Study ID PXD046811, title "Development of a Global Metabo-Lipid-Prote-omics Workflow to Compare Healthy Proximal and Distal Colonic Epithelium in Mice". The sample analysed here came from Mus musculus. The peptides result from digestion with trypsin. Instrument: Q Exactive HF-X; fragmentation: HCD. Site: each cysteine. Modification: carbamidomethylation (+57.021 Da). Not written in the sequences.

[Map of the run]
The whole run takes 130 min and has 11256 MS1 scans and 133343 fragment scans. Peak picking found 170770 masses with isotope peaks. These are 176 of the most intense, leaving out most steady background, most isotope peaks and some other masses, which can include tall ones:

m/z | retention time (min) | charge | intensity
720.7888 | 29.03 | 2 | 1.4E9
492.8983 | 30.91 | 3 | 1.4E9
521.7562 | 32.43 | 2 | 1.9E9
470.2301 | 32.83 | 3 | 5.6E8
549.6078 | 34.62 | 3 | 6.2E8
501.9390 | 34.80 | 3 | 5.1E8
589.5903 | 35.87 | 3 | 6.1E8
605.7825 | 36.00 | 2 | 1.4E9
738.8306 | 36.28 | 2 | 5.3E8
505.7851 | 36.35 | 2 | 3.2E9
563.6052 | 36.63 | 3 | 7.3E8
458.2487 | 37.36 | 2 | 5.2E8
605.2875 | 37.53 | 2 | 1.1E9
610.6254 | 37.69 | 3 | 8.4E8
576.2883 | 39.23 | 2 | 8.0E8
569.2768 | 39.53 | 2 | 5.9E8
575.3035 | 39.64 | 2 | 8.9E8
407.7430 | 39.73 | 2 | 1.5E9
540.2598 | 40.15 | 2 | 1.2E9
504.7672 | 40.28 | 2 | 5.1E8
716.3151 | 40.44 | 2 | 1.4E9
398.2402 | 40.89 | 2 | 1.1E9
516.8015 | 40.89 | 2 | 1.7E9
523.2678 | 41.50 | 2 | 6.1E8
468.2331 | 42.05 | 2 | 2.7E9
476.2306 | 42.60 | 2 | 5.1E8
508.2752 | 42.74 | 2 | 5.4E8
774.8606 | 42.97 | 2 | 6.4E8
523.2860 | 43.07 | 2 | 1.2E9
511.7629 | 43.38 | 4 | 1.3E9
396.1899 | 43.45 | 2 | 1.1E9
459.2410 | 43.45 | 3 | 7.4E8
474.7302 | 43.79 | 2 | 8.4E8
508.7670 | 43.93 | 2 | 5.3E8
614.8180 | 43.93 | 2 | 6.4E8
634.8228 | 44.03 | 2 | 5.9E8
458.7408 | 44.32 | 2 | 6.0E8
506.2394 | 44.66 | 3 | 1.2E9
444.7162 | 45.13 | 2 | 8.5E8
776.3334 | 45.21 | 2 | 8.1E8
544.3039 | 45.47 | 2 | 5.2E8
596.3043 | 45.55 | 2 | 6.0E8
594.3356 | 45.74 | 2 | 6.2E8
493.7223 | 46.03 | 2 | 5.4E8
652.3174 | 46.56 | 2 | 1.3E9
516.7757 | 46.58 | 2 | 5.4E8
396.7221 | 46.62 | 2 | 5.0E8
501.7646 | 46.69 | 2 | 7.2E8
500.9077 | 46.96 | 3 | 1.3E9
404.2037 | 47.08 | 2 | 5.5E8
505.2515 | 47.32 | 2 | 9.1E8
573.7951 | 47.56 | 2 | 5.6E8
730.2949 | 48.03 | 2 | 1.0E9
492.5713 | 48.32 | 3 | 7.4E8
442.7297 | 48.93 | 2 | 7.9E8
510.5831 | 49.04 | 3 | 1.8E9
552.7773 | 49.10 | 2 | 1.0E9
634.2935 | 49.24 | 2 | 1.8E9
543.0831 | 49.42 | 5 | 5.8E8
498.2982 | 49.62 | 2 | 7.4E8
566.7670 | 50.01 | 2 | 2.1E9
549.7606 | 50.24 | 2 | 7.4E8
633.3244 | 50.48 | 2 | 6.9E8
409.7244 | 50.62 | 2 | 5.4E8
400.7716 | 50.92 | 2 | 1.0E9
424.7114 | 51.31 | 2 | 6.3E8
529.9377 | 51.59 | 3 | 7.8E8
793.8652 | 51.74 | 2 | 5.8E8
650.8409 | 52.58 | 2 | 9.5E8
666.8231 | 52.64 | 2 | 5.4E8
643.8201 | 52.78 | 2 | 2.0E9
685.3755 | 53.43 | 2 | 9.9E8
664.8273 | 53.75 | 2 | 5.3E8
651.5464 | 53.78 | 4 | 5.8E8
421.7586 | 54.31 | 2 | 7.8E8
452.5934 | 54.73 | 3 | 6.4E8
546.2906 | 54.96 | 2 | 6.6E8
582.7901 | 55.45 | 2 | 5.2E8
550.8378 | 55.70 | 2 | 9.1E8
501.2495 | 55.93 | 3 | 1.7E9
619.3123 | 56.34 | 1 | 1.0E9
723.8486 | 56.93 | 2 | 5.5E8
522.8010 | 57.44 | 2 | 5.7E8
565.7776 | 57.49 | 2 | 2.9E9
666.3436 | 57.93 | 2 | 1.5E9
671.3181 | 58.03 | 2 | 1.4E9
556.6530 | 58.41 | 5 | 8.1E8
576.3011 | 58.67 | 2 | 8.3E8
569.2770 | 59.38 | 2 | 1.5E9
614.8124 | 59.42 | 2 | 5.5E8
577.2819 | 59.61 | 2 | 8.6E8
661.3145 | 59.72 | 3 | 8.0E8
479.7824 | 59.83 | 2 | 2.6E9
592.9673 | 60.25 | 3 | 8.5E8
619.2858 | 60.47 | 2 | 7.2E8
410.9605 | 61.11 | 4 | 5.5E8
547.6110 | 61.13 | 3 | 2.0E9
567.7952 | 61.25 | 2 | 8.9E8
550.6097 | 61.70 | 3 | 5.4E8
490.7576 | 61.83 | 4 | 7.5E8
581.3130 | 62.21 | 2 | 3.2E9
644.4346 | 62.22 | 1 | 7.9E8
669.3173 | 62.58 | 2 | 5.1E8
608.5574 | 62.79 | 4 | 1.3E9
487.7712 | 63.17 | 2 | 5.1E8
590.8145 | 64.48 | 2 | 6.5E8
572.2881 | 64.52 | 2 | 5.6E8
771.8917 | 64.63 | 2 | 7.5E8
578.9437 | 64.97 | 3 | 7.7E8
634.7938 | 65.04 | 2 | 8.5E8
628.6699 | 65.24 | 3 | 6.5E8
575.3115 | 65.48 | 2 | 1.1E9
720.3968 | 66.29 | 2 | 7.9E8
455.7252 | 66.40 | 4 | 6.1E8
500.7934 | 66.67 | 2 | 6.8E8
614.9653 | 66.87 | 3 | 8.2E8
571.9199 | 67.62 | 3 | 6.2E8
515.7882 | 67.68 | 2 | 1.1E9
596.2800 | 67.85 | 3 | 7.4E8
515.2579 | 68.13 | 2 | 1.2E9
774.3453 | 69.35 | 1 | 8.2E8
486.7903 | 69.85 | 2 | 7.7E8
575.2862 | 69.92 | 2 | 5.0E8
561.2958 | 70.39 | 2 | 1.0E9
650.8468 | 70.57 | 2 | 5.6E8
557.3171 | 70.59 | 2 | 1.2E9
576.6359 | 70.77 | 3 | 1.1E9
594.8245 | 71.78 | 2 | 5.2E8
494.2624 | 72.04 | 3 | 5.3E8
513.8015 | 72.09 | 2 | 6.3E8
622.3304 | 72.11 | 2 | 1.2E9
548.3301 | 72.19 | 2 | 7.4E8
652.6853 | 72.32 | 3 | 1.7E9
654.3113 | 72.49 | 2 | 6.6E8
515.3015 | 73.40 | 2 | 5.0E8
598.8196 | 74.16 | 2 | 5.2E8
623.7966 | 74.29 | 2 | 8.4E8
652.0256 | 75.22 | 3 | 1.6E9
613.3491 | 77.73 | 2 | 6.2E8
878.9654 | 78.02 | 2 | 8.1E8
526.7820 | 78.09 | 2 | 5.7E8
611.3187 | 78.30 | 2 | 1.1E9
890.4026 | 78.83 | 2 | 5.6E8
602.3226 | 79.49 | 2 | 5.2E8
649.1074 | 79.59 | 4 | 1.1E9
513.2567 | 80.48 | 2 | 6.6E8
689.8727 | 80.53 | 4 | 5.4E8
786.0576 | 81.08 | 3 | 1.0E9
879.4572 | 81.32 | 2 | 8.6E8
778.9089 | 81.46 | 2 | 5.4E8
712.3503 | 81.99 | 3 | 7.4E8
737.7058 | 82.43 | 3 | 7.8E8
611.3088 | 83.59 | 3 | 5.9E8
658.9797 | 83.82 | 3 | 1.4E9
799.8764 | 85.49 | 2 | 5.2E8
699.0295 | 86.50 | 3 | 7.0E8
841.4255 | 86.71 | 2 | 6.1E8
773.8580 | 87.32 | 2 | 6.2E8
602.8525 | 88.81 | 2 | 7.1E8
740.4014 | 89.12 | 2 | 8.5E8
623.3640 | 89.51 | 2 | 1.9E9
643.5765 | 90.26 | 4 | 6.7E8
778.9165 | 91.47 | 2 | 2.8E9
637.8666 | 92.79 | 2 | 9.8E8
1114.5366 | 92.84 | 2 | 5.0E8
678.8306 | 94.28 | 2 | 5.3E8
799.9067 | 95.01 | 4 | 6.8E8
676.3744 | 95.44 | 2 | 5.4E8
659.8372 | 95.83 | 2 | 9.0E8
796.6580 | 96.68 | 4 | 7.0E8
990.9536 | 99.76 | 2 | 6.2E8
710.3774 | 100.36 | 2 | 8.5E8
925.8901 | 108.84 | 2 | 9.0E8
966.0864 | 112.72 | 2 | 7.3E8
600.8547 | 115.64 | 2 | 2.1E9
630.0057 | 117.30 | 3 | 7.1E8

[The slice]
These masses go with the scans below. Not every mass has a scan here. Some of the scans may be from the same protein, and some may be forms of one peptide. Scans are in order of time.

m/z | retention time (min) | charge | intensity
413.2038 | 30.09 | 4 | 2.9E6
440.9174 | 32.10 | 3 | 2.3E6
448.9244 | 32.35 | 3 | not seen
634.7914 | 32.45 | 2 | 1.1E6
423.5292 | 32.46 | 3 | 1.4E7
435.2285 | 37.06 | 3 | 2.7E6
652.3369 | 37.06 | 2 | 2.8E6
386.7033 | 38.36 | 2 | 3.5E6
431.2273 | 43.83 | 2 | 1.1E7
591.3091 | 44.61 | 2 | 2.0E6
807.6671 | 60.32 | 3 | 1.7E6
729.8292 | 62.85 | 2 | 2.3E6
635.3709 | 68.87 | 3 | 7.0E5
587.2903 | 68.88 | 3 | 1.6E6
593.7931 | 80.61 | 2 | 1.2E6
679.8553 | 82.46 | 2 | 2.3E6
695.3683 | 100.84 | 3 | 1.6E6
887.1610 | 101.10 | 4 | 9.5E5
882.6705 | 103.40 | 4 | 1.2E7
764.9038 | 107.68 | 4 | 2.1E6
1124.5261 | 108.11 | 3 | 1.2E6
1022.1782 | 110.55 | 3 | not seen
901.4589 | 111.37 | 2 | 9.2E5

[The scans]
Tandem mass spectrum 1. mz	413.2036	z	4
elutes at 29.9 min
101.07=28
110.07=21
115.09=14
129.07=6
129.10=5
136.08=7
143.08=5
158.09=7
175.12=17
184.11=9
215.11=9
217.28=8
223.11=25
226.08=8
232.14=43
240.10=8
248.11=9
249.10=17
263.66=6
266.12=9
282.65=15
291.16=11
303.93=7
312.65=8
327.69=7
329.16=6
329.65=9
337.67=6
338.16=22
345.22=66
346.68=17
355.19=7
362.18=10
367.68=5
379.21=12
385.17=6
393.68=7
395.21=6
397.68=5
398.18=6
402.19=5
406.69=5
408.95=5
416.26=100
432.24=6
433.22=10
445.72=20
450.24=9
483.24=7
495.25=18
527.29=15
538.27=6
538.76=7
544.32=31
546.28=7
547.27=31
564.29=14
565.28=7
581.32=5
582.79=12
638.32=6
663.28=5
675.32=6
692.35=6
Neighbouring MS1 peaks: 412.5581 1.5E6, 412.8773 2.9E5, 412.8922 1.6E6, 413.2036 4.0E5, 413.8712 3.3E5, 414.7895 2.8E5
What each peak is: 175.12 y1, 663.28 y5, 395.21 b3, 312.65 b5++, 158.09 y1-NH3, 402.19 y3-H2O, 266.12 y4-H2O++, 408.95 precursor-NH3++++, 110.07 Imm-H
Rank 1: RTHNDIIHNENMR - very likely
Source protein: Ezrin (Ezr, P26040)

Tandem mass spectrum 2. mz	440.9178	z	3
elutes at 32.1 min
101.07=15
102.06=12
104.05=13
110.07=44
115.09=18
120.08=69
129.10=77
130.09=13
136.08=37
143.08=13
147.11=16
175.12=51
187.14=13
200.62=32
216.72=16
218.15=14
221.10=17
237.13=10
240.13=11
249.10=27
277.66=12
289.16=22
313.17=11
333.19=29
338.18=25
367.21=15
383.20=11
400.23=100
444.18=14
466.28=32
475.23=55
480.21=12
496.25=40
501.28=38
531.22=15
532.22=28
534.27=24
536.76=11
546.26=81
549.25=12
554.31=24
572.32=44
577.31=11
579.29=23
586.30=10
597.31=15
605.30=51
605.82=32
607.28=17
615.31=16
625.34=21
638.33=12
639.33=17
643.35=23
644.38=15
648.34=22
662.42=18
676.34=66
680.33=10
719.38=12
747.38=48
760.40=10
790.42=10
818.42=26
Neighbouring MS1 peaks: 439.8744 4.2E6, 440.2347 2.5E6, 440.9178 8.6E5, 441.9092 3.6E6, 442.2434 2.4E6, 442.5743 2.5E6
What each peak is: 175.12 y1, 289.16 y2, 475.23 y4, 546.26 y5, 760.40 y7, 102.06 Imm-E, 110.07 Imm-H
Rank 1: KPHVVTIAGENR - very likely
Source protein: Transcription elongation factor SPT6 (Supt6h, Q62383)
Likely also present: FRTEAAAATPQR, charge 3, m/z 440.23; its peaks: 400.23 y3, 501.28 y4, 572.32 y5, 605.30 b5, 643.35 y6, 676.34 b6, 747.38 b7, 818.42 b8

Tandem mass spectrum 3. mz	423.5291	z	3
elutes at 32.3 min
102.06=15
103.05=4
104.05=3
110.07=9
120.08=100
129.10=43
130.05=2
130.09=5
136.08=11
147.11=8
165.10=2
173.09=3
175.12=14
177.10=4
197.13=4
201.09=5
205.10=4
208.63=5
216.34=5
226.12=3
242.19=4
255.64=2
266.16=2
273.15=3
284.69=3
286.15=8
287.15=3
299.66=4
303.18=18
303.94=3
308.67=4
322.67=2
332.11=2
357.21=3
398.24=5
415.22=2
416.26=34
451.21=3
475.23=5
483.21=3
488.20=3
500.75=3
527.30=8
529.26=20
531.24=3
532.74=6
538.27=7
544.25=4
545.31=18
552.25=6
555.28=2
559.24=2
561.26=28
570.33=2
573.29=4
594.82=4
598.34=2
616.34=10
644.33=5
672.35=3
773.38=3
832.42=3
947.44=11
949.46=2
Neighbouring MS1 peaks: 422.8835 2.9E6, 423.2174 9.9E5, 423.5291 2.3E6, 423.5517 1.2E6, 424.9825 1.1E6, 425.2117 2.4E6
What each peak is: 147.11 y1, 415.22 y3, 544.25 y4, 672.35 y5, 949.46 y7, 475.23 y7++, 532.74 y8++, 561.26 y9++, 205.10 b2, 129.10 y1-H2O, 130.09 y1-NH3, 266.16 y2-H2O, 552.25 y9-H2O++, 177.10 a2, 102.06 Imm-E, 104.05 Imm-M, 110.07 Imm-H, 120.08 Imm-F, 136.08 Imm-Y
Rank 1: FGDYNKEMHK - near certain
Source protein: Ezrin (Ezr, P26040)

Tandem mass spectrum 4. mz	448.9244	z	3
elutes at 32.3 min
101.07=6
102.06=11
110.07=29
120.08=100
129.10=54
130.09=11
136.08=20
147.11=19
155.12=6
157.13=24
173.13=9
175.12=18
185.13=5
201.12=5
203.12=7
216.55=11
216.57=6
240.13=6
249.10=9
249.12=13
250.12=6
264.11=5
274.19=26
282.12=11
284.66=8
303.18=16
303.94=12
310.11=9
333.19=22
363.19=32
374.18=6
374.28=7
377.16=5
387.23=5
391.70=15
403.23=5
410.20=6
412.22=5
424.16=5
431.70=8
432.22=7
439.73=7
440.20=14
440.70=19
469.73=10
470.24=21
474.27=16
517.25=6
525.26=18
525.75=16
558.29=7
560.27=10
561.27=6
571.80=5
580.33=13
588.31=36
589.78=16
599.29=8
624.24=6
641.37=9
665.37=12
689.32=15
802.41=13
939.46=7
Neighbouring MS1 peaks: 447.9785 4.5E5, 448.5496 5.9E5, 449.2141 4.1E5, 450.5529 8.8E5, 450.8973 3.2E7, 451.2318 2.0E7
What each peak is: 147.11 y1, 374.28 y3, 387.23 y7++, 580.33 y10++, 185.13 b2, 129.10 y1-H2O, 130.09 y1-NH3, 157.13 a2, 102.06 Imm-E
Rank 1: ALKEEGNDLVKK selected as M+1 - toss-up
Source protein: Mitochondrial import receptor subunit TOM34 (Tomm34, Q9CYG7), if the peptide is right

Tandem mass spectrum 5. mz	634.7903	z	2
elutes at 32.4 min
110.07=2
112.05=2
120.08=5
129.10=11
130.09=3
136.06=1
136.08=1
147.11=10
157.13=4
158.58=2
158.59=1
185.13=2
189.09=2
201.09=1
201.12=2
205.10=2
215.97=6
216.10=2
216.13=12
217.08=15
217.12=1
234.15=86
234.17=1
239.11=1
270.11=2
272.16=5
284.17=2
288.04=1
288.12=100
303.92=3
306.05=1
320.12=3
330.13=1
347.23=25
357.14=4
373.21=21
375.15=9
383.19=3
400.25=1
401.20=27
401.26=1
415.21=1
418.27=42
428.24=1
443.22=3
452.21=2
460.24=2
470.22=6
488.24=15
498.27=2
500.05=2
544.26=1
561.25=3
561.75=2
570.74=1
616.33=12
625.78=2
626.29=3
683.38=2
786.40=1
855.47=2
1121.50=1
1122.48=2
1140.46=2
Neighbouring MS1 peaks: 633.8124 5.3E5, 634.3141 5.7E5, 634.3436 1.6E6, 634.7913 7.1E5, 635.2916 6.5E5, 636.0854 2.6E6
Same neutral mass as scan 3, in a different charge state and at about the same time. The peaks in common include that scan's b2, y1, y3, y4 and y9++.
What each peak is: 147.11 y1, 284.17 y2, 415.21 y3, 544.26 y4, 786.40 y6, 1121.50 y9, 561.25 y9++, 205.10 b2, 320.12 b3, 1122.48 b9, 129.10 y1-H2O, 130.09 y1-NH3, 625.78 precursor-H2O++, 626.29 precursor-NH3++, 110.07 Imm-H, 120.08 Imm-F, 136.08 Imm-Y
Rank 1: FGDYNKEMHK - very likely
Source protein: Ezrin (Ezr, P26040)

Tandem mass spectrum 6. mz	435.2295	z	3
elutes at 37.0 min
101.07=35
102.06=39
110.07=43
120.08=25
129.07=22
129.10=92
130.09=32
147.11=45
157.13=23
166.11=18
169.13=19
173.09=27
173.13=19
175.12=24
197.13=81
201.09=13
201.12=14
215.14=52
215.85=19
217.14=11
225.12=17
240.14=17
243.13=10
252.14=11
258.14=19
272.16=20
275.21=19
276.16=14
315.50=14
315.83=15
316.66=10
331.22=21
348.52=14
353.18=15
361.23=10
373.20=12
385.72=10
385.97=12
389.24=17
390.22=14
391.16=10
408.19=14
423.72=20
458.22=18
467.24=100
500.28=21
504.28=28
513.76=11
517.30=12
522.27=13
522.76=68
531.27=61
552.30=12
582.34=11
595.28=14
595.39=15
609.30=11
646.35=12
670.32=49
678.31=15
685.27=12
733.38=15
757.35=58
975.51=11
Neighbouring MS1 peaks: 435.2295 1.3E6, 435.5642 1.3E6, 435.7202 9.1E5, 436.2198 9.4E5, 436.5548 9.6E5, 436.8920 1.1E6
What each peak is: 147.11 y1, 276.16 y2, 389.24 y3, 517.30 y4, 646.35 y5, 733.38 y6, 423.72 y7++, 975.51 y8, 552.30 y9++, 201.09 b2, 458.22 b4, 129.10 y1-H2O, 130.09 y1-NH3, 258.14 y2-H2O, 500.28 y4-NH3, 173.09 a2, 101.07 Imm-Q, 102.06 Imm-E
Rank 1: AEKELSEQIEK - near certain
Source protein: Ezrin (Ezr, P26040)

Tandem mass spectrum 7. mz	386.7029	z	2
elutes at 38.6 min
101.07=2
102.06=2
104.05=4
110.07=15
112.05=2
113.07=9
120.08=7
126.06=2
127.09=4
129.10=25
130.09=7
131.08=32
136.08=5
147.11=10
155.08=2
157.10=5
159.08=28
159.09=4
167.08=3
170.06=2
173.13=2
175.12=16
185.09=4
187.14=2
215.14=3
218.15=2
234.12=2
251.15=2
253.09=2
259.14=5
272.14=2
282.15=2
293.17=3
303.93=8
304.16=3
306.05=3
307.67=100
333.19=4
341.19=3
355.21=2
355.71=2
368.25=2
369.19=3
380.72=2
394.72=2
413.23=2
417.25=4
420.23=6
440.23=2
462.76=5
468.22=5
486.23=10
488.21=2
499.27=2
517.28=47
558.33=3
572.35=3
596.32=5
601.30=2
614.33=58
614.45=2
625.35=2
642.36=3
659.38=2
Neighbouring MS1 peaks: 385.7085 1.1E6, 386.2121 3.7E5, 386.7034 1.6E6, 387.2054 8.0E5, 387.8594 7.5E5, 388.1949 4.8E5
What each peak is: 147.11 y1, 333.19 y2, 420.23 y3, 517.28 y4, 259.14 y4++, 614.33 y5, 307.67 y5++, 159.08 b2, 129.10 y1-H2O, 130.09 y1-NH3, 499.27 y4-H2O, 596.32 y5-H2O, 131.08 a2, 157.10 int SP-CO, 167.08 int SP-H2O, 185.09 int SP, 282.15 int SPP, 468.22 int PPSW, 159.09 Imm-W
Rank 1: ASPPSWK - near certain
Source protein: Neurotensin/neuromedin N (Nts, Q9D3P9)

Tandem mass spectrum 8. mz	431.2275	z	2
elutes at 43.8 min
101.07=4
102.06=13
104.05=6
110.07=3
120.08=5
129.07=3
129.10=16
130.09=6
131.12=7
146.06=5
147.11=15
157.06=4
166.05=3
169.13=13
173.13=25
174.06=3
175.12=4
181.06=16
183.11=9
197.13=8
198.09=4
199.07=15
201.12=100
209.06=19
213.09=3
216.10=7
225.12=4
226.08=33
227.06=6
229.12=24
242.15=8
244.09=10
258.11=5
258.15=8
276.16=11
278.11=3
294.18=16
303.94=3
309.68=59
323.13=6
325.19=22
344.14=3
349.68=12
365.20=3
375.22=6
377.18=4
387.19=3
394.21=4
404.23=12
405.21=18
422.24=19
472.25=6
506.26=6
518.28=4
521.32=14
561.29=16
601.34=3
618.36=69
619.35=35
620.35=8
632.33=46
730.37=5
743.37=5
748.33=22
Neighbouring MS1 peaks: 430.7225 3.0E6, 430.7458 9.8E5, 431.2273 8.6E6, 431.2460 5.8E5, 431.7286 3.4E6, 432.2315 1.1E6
What each peak is: 147.11 y1, 294.18 y2, 422.24 y3, 618.36 y5, 309.68 y5++, 244.09 b2, 129.10 y1-H2O, 130.09 y1-NH3, 404.23 y3-H2O, 405.21 y3-NH3, 601.34 y5-NH3, 226.08 b2-H2O, 227.06 b2-NH3, 323.13 b3-H2O, 102.06 a1, 216.10 a2, 325.19 int PVQ, 472.25 int PVQF, 101.07 Imm-Q, 120.08 Imm-F
Rank 1: ENPVQFK - very likely
Source protein: Ezrin (Ezr, P26040)

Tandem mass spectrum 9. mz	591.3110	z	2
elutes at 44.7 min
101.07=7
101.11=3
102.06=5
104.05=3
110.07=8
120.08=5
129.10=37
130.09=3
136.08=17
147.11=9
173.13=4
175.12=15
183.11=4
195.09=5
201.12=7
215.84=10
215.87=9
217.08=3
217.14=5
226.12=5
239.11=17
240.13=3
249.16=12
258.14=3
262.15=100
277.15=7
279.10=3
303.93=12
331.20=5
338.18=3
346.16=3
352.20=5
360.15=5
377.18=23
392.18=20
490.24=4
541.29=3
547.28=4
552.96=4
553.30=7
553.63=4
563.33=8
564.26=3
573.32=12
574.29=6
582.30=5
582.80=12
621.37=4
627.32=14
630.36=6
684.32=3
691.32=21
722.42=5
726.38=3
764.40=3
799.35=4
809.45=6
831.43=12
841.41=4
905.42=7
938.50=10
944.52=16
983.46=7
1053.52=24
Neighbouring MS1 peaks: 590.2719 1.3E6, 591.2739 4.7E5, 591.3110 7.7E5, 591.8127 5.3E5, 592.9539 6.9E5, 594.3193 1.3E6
What each peak is: 175.12 y1, 338.18 y2, 621.37 y5, 722.42 y6, 809.45 y7, 938.50 y8, 1053.52 y9, 226.12 b2-H2O, 101.11 a1, 582.80 precursor-NH3++, 102.06 Imm-E, 136.08 Imm-Y
Rank 1: KDESTGLIYR - near certain
Source protein: PRELI domain-containing protein 2 (Prelid2, Q0VBB0)

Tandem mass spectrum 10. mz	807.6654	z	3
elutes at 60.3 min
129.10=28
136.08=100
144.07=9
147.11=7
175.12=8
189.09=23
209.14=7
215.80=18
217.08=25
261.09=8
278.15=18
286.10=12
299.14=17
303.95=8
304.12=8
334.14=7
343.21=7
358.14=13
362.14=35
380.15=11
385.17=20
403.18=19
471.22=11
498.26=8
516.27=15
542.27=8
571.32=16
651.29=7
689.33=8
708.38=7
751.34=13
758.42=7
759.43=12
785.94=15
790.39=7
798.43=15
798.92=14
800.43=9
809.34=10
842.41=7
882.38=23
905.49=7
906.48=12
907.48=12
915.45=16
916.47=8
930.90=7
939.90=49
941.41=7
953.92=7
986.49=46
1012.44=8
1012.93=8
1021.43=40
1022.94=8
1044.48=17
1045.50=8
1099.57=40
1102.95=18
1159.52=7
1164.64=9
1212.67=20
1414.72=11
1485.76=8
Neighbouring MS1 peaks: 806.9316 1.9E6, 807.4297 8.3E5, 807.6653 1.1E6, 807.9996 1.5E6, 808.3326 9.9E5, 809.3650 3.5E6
What each peak is: 147.11 y1, 278.15 y2, 1044.48 y8, 1159.52 y9, 651.29 y11++, 751.34 y13++, 882.38 y15++, 939.90 y16++, 1021.43 y17++, 1102.95 y18++, 217.08 b2, 380.15 b3, 129.10 y1-H2O, 930.90 y16-H2O++, 1012.44 y17-H2O++, 1012.93 y17-NH3++, 362.14 b3-H2O, 189.09 a2, 136.08 Imm-Y
Rank 1: DTYYDFDAEAADHKQEEDMK - near certain
Source protein: Transcription elongation factor SPT6 (Supt6h, Q62383)

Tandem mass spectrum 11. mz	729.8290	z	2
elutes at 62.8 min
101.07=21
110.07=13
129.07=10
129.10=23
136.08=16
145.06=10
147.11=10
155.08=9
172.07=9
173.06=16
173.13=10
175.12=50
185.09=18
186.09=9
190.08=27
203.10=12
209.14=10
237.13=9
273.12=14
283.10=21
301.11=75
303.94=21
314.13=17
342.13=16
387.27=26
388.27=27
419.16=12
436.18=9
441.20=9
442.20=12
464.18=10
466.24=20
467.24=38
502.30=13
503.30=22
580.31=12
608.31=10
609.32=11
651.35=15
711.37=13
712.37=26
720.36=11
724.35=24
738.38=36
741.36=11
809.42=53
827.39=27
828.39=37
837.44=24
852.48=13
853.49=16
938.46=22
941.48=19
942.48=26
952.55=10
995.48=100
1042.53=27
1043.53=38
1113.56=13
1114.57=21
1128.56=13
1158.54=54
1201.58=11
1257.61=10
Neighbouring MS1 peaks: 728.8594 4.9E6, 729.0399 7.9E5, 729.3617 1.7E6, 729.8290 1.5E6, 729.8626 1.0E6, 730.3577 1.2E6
What each peak is: 175.12 y1, 580.31 y4, 651.35 y5, 738.38 y6, 809.42 y7, 938.46 y8, 995.48 y9, 1158.54 y10, 173.06 b2, 301.11 b3, 464.18 b4, 283.10 b3-H2O, 145.06 a2, 273.12 a3, 436.18 a4, 101.07 Imm-Q, 136.08 Imm-Y
Rank 1: N[Deamidated]GQYGEASALYER - near certain
Source protein: Mitochondrial import receptor subunit TOM34 (Tomm34, Q9CYG7)

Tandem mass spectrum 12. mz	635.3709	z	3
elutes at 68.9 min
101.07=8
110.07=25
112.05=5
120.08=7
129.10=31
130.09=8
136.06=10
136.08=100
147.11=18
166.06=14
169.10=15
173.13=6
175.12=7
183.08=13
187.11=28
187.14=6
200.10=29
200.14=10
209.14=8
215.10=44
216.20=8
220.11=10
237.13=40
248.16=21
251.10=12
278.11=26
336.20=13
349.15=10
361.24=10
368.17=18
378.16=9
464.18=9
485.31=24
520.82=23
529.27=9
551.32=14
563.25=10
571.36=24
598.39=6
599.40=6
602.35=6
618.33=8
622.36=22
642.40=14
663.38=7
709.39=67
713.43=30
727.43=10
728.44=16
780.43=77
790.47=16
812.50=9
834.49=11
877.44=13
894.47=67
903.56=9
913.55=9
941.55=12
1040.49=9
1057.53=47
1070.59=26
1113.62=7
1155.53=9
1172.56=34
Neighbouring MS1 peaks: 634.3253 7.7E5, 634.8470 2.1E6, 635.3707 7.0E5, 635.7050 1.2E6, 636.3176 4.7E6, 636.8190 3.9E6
What each peak is: 175.12 y1, 571.36 y5, 642.40 y6, 713.43 y7, 812.50 y8, 913.55 y9, 1113.62 y11, 834.49 y16++, 602.35 y17+++, 237.13 b2, 336.20 b3, 663.38 b6, 209.14 a2, 110.07 Imm-H
Rank 1: VHVVDLKAETVAAPVTVR - near certain
Source protein: Ubiquitin carboxyl-terminal hydrolase 47 (Usp47, Q8BY87)

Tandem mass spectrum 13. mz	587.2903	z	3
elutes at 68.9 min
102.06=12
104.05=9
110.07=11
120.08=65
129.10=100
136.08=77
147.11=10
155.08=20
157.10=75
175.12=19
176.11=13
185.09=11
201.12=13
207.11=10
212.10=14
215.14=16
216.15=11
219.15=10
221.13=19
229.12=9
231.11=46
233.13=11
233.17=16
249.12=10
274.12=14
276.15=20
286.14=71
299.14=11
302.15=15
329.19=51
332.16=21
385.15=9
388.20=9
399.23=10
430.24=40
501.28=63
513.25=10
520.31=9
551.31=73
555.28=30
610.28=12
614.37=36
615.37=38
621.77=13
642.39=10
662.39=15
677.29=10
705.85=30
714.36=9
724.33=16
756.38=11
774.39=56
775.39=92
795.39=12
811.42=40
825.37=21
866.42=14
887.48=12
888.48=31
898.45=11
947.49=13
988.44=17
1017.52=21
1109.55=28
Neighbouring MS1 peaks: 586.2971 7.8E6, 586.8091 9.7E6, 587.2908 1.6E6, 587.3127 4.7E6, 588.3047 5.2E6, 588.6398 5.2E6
What each peak is: 175.12 y1, 551.31 y5, 276.15 y5++, 714.36 y6, 811.42 y7, 898.45 y8, 1109.55 y10, 555.28 y10++, 705.85 y13++, 756.38 y14++, 249.12 b2, 231.11 b2-H2O, 332.16 b3-H2O, 221.13 a2, 299.14 int PNS, 302.15 int PGF, 513.25 int PGFPN, 110.07 Imm-H, 120.08 Imm-F, 136.08 Imm-Y
Rank 1: FTTPGFPNSPYPAHAR - near certain
Source protein: Suppressor of tumorigenicity 14 protein homolog (St14, P56677)
Likely also present: GVEICIATPGR, charge 2, m/z 586.81; its peaks: 157.10 b2, 286.14 b3, 329.19 y3, 399.23 b4, 430.24 y4, 501.28 y5, 774.39 y7, 887.48 y8

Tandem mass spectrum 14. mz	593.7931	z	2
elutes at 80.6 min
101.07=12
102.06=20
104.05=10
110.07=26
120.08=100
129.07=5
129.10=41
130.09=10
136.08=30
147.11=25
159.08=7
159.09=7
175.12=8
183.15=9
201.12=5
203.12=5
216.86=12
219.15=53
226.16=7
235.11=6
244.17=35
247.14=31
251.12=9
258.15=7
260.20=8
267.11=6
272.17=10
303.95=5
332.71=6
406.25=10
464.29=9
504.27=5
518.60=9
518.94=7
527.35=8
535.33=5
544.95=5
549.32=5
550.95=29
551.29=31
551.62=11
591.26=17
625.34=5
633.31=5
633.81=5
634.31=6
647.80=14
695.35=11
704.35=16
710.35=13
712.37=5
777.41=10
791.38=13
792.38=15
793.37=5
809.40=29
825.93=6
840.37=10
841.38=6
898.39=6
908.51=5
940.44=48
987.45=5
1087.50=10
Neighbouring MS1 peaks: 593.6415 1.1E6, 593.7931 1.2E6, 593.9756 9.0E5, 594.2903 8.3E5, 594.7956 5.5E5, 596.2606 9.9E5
What each peak is: 147.11 y1, 260.20 y2, 464.29 y4, 535.33 y5, 695.35 y6, 809.40 y7, 940.44 y8, 1087.50 y9, 247.14 b2, 129.10 y1-H2O, 130.09 y1-NH3, 219.15 a2, 104.05 Imm-M, 120.08 Imm-F
Rank 1: VFMNCAGFLK - near certain
Source protein: Transcription elongation factor SPT6 (Supt6h, Q62383)
Likely also present: KFGYVDFESAEDLEK, charge 3, m/z 592.95; its peaks: 504.27 y4, 633.31 y5, 704.35 y6, 710.35 b6, 791.38 y7

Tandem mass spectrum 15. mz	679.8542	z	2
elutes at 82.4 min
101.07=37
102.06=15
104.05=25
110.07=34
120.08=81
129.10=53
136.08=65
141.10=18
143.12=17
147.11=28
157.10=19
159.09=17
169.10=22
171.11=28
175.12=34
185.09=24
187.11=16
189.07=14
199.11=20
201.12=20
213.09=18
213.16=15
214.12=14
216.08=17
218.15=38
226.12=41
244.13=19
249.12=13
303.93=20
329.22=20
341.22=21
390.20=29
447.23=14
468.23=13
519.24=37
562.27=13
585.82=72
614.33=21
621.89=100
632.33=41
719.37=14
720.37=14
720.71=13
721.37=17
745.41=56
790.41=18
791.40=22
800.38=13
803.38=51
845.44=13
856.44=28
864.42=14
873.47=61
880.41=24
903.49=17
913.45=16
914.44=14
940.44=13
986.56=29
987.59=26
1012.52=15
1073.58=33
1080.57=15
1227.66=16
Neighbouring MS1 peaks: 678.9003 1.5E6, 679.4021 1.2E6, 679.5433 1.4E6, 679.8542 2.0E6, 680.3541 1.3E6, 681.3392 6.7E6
What each peak is: 147.11 y1, 218.15 y2, 390.20 y4, 519.24 y5, 632.33 y6, 745.41 y7, 873.47 y8, 986.56 y9, 1073.58 y10, 585.82 y11++, 1227.66 y12, 614.33 y12++, 189.07 b2, 129.10 y1-H2O, 201.12 y2-NH3, 856.44 y8-NH3, 468.23 b5-H2O, 101.07 Imm-Q, 102.06 Imm-E, 104.05 Imm-M
Rank 1: MGPSLQLIEGDAK - near certain
Source protein: Conserved oligomeric Golgi complex subunit 4 (Cog4, Q8R1U1)
Likely also present: YQGHVGASLVVGGVDLNGPQLYEVHPHGSYSR, charge 5, m/z 679.34; its peaks: 175.12 y1, 803.38 y7, 913.45 b9, 940.44 y8, 1012.52 b10

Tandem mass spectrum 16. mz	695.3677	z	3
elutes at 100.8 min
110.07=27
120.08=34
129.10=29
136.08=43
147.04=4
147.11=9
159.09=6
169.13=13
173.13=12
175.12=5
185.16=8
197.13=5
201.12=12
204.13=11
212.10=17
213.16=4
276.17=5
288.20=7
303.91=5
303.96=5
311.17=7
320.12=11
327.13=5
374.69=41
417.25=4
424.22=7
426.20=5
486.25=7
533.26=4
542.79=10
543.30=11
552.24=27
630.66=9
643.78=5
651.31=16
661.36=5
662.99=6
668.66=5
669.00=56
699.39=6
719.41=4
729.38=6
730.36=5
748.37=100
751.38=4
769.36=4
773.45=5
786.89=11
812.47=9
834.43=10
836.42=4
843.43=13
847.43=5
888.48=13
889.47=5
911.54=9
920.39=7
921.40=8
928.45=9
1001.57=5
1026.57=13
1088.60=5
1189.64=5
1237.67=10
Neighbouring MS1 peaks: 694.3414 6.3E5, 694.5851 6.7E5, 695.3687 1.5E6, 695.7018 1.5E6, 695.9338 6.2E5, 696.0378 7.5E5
What each peak is: 147.11 y1, 552.24 y5, 651.31 y6, 748.37 y7, 374.69 y7++, 847.43 y8, 424.22 y8++, 276.17 b2, 699.39 b5, 812.47 b6, 911.54 b7, 1026.57 b8, 1237.67 b10, 129.10 y1-H2O, 730.36 y7-H2O, 169.13 int VP-CO, 185.16 int LV-CO, 197.13 int VP, 212.10 int PN, 213.16 int LV, 311.17 int PNV, 327.13 int DPN, 426.20 int VDPN, 120.08 Imm-F, 136.08 Imm-Y
Rank 1: FKLFYLVDPNVPVGSCTK - near certain
Source protein: Suppressor of tumorigenicity 14 protein homolog (St14, P56677)

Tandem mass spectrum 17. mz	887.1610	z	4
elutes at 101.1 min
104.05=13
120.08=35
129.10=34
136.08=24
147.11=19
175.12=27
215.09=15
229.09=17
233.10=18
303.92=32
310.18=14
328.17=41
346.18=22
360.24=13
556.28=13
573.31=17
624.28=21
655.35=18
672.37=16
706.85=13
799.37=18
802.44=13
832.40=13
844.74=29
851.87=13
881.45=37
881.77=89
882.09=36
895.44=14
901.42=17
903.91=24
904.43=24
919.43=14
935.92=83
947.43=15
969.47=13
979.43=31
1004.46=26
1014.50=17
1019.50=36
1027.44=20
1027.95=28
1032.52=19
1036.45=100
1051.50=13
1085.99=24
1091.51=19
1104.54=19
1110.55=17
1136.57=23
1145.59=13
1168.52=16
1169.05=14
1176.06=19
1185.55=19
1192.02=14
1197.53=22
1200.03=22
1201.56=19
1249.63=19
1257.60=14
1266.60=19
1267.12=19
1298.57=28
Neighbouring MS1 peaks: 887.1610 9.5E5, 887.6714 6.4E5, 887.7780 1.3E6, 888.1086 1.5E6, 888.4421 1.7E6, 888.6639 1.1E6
What each peak is: 175.12 y1, 360.24 y3, 802.44 y7, 1201.56 y10, 851.87 y15++, 935.92 y17++, 624.28 y17+++, 979.43 y18++, 1036.45 y19++, 1085.99 y20++, 1200.03 y22++, 1104.54 y30+++, 233.10 b2, 346.18 b3, 573.31 b5, 672.37 b6, 832.40 b7, 919.43 b8, 1032.52 b9, 1145.59 b10, 1298.57 y11-H2O, 947.43 y18-CH4SO++, 1027.44 y19-H2O++, 1027.95 y19-NH3++, 215.09 b2-H2O, 328.17 b3-H2O, 556.28 b5-NH3, 655.35 b6-NH3, 901.42 b8-H2O, 1014.50 b9-H2O, 229.09 int NN, 104.05 Imm-M
Rank 1: MTLLNVCSLINNVNSPAEEAGDM[Oxidation]HDDDLVGKR selected as M+2 - toss-up / MTLLNVCSLIN[Deamidated]NVNSPAEEAGDM[Oxidation]HDDDLVGKR selected as M+1 - long shot / MTLLNVCSLINN[Deamidated]VNSPAEEAGDM[Oxidation]HDDDLVGKR selected as M+1 - long shot
Source protein: Neurotensin/neuromedin N (Nts, Q9D3P9)

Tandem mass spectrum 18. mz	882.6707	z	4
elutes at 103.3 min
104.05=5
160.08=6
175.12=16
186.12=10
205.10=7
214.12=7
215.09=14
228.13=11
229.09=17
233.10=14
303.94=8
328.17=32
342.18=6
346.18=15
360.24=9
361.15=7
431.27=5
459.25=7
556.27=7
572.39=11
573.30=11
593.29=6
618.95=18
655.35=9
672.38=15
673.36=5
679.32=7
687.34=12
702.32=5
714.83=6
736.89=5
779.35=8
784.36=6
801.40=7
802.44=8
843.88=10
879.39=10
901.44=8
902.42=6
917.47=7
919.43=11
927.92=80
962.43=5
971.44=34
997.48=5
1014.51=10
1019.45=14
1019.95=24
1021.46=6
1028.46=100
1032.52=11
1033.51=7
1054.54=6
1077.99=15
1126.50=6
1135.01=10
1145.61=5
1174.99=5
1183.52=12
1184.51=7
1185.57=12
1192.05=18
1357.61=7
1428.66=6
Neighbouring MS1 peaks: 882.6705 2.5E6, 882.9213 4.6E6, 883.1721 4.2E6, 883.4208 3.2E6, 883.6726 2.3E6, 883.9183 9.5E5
What each peak is: 175.12 y1, 360.24 y3, 572.39 y5, 802.44 y7, 917.47 y8, 1054.54 y9, 1185.57 y10, 593.29 y10++, 1357.61 y12, 679.32 y12++, 1428.66 y13, 714.83 y13++, 779.35 y14++, 843.88 y15++, 879.39 y16++, 927.92 y17++, 618.95 y17+++, 971.44 y18++, 1028.46 y19++, 1077.99 y20++, 1135.01 y21++, 1192.05 y22++, 233.10 b2, 346.18 b3, 573.30 b5, 672.38 b6, 919.43 b8, 1032.52 b9, 1145.61 b10, 962.43 y18-H2O++, 1019.45 y19-H2O++, 1019.95 y19-NH3++, 1126.50 y21-NH3++, 1183.52 y22-NH3++, 215.09 b2-H2O, 328.17 b3-H2O, 556.27 b5-NH3, 655.35 b6-NH3, 901.44 b8-H2O, 902.42 b8-NH3, 1014.51 b9-H2O, 205.10 a2, 186.12 int GK, 214.12 int NV, 228.13 int LN, 229.09 int NN, 342.18 int INN, 361.15 int CSL, 104.05 Imm-M
Rank 1: MTLLNVCSLINNVNSPAEEAGDMHDDDLVGKR - near certain
Source protein: Neurotensin/neuromedin N (Nts, Q9D3P9)

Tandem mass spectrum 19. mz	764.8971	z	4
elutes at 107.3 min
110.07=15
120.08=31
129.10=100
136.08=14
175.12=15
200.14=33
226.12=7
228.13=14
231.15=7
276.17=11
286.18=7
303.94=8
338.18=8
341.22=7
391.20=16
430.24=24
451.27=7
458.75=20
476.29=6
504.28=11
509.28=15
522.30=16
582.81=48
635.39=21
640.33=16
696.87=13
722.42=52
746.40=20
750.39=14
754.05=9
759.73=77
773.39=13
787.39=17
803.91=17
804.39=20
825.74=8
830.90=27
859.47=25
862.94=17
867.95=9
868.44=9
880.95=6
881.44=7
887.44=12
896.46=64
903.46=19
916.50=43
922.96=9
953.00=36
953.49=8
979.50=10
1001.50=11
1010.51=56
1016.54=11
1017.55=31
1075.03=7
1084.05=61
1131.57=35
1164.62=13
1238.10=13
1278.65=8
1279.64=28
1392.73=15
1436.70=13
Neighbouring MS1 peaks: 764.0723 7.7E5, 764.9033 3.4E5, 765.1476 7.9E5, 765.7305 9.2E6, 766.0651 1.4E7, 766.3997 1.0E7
What each peak is: 880.95 y14++, 1238.10 y22++, 825.74 y22+++, 868.44 y23+++, 228.13 b2, 341.22 b3, 129.10 y1-H2O, 200.14 a2, 120.08 Imm-F
Rank 1: NLILKPGGSLDGMDMLQNFLQREPNQK - toss-up
Source protein: Neurolysin, mitochondrial (Nln, Q91YP2), if the peptide is right

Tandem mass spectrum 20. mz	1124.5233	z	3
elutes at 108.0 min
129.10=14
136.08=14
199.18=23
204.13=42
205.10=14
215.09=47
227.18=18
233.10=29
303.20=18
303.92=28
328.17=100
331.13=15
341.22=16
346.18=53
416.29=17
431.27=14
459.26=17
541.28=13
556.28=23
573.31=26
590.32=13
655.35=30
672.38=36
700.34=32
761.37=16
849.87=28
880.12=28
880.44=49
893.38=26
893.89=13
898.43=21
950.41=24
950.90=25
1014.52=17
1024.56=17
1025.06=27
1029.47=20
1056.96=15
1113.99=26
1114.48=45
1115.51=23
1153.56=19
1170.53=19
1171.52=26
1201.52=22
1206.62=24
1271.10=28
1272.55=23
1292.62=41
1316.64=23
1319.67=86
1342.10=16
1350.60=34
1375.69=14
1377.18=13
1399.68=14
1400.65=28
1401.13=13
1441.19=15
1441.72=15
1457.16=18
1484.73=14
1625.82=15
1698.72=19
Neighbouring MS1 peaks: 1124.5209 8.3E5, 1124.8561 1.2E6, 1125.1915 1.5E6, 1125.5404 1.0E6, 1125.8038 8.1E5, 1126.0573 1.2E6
Compared with scan 18, the neutral mass is about 156.11 Da lighter. Shared peaks include that scan's b2, b3, b5 and b6. Shifted by that mass: scan 18's y3 to 204.13 (y2 here), y5 to 416.29 (y4 here), y8 to 761.37 (y7 here), y9 to 898.43 (y8 here), y10 to 1029.47 (y9 here).
What each peak is: 204.13 y2, 303.20 y3, 416.29 y4, 761.37 y7, 898.43 y8, 1029.47 y9, 1201.52 y11, 1272.55 y12, 1698.72 y16, 849.87 y16++, 893.38 y17++, 950.41 y18++, 1056.96 y20++, 1113.99 y21++, 1170.53 y22++, 1350.60 y25++, 1457.16 y27++, 233.10 b2, 346.18 b3, 459.26 b4, 573.31 b5, 672.38 b6, 129.10 y1-H2O, 215.09 b2-H2O, 328.17 b3-H2O, 556.28 b5-NH3, 655.35 b6-NH3, 1014.52 b9-H2O, 205.10 a2, 431.27 a4, 199.18 int LL-CO, 227.18 int LL, 341.22 int LLN
Rank 1: MTLLNVCSLINNVNSPAEEAGDMHDDDLVGK - near certain
Source protein: Neurotensin/neuromedin N (Nts, Q9D3P9)

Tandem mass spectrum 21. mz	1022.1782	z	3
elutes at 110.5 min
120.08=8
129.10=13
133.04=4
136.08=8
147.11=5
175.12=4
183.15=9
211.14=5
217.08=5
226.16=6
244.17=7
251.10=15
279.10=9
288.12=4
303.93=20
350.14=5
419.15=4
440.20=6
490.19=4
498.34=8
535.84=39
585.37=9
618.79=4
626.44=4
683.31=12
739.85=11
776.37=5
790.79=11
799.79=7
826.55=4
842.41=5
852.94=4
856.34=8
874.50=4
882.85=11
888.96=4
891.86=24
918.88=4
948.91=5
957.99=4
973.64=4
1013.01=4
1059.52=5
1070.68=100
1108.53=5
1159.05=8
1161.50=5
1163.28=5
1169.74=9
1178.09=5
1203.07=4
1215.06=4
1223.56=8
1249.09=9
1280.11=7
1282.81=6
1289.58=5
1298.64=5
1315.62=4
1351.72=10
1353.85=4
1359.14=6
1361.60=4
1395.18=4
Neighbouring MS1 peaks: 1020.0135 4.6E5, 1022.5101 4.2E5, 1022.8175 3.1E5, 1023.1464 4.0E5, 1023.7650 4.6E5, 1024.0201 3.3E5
What each peak is: 175.12 y1, 498.34 y4, 626.44 y5, 826.55 y7, 973.64 y8, 1070.68 y9, 535.84 y9++, 1169.74 y10, 585.37 y10++, 1282.81 y11, 1353.85 y12, 799.79 b14++, 856.34 b15++, 891.86 b16++, 790.79 b14-H2O++, 882.85 b16-H2O++, 183.15 int PL-CO, 211.14 int PL, 217.08 int TD, 226.16 int KP, 490.19 int TDCI, 120.08 Imm-F, 133.04 Imm-C(cam)
Rank 1: DGNCTDCIKDCTSALALVPFSIKPLLR - very likely
Source protein: Mitochondrial import receptor subunit TOM34 (Tomm34, Q9CYG7)

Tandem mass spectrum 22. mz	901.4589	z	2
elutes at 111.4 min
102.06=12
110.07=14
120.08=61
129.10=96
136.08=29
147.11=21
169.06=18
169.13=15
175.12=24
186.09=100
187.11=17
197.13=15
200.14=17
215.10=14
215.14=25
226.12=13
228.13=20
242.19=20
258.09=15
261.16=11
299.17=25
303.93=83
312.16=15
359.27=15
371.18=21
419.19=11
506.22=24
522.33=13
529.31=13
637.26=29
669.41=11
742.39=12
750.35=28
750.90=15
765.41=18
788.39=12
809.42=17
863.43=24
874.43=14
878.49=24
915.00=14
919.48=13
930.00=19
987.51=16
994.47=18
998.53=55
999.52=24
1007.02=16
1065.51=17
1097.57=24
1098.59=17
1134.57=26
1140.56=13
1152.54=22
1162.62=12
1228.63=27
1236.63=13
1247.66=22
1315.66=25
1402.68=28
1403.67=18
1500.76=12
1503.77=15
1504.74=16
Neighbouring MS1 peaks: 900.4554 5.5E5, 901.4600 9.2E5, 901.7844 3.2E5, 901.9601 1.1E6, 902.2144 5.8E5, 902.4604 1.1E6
What each peak is: 147.11 y1, 359.27 y3, 522.33 y4, 669.41 y5, 998.53 y8, 1097.57 y9, 1228.63 y10, 1315.66 y11, 1402.68 y12, 1503.77 y13, 186.09 b2, 299.17 b3, 129.10 y1-H2O, 169.06 b2-NH3, 120.08 Imm-F, 136.08 Imm-Y
Rank 1: GQLTSSMVDDVFYIVK - near certain
Source protein: Conserved oligomeric Golgi complex subunit 4 (Cog4, Q8R1U1)

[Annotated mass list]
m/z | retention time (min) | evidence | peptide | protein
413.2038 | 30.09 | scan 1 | RTHNDIIHNENMR | Ezr
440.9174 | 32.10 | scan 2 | KPHVVTIAGENR | Supt6h
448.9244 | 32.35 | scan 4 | ALKEEGNDLVKK selected as M+1 (uncertain) | Tomm34, if the peptide is right
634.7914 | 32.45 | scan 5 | FGDYNKEMHK | Ezr
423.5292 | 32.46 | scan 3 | FGDYNKEMHK | Ezr
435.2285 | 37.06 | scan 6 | AEKELSEQIEK | Ezr
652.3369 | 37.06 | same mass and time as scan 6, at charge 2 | AEKELSEQIEK | Ezr
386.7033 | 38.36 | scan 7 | ASPPSWK | Nts
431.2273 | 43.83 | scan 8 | ENPVQFK | Ezr
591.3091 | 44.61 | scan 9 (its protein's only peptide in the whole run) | KDESTGLIYR | Prelid2 (rests on one peptide)
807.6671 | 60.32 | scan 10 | DTYYDFDAEAADHKQEEDMK | Supt6h
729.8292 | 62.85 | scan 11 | N[Deamidated]GQYGEASALYER | Tomm34
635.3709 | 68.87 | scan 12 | VHVVDLKAETVAAPVTVR | Usp47
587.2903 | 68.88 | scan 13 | FTTPGFPNSPYPAHAR | St14
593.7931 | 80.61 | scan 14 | VFMNCAGFLK | Supt6h
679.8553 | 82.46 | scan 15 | MGPSLQLIEGDAK | Cog4
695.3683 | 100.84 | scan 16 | FKLFYLVDPNVPVGSCTK | St14
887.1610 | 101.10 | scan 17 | MTLLNVCSLINNVNSPAEEAGDM[Oxidation]HDDDLVGKR selected as M+2 (uncertain) | Nts
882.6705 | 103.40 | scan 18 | MTLLNVCSLINNVNSPAEEAGDMHDDDLVGKR | Nts
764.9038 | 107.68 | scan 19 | NLILKPGGSLDGMDMLQNFLQREPNQK (uncertain) | Nln, if the peptide is right
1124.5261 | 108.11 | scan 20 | MTLLNVCSLINNVNSPAEEAGDMHDDDLVGK | Nts
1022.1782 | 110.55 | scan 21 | DGNCTDCIKDCTSALALVPFSIKPLLR | Tomm34
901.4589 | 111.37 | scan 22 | GQLTSSMVDDVFYIVK | Cog4

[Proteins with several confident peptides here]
- Scans 1, 3, 5, 6 and 8: 4 peptides of Ezrin (Ezr, P26040). These scans cover residues 73-79, 134-143, 361-371 and 547-559 of its 586 residues.
- Scans 2, 10 and 14: 3 peptides of Transcription elongation factor SPT6 (Supt6h, Q62383). These scans cover residues 844-855, 1027-1036 and 1298-1317 of its 1726 residues.
- Scans 7, 17, 18 and 20: 3 peptides of Neurotensin/neuromedin N (Nts, Q9D3P9). These scans cover residues 48-86 of its 169 residues.
- Scans 11 and 21: 2 peptides of Mitochondrial import receptor subunit TOM34 (Tomm34, Q9CYG7). These scans cover residues 22-34 and 64-90 of its 309 residues. Scan 4 may belong here too.
- Scans 13 and 16: 2 peptides of Suppressor of tumorigenicity 14 protein homolog (St14, P56677). These scans cover residues 228-243 and 382-399 of its 855 residues.
- Scans 15 and 22: 2 peptides of Conserved oligomeric Golgi complex subunit 4 (Cog4, Q8R1U1). These scans cover residues 80-92 and 444-459 of its 785 residues.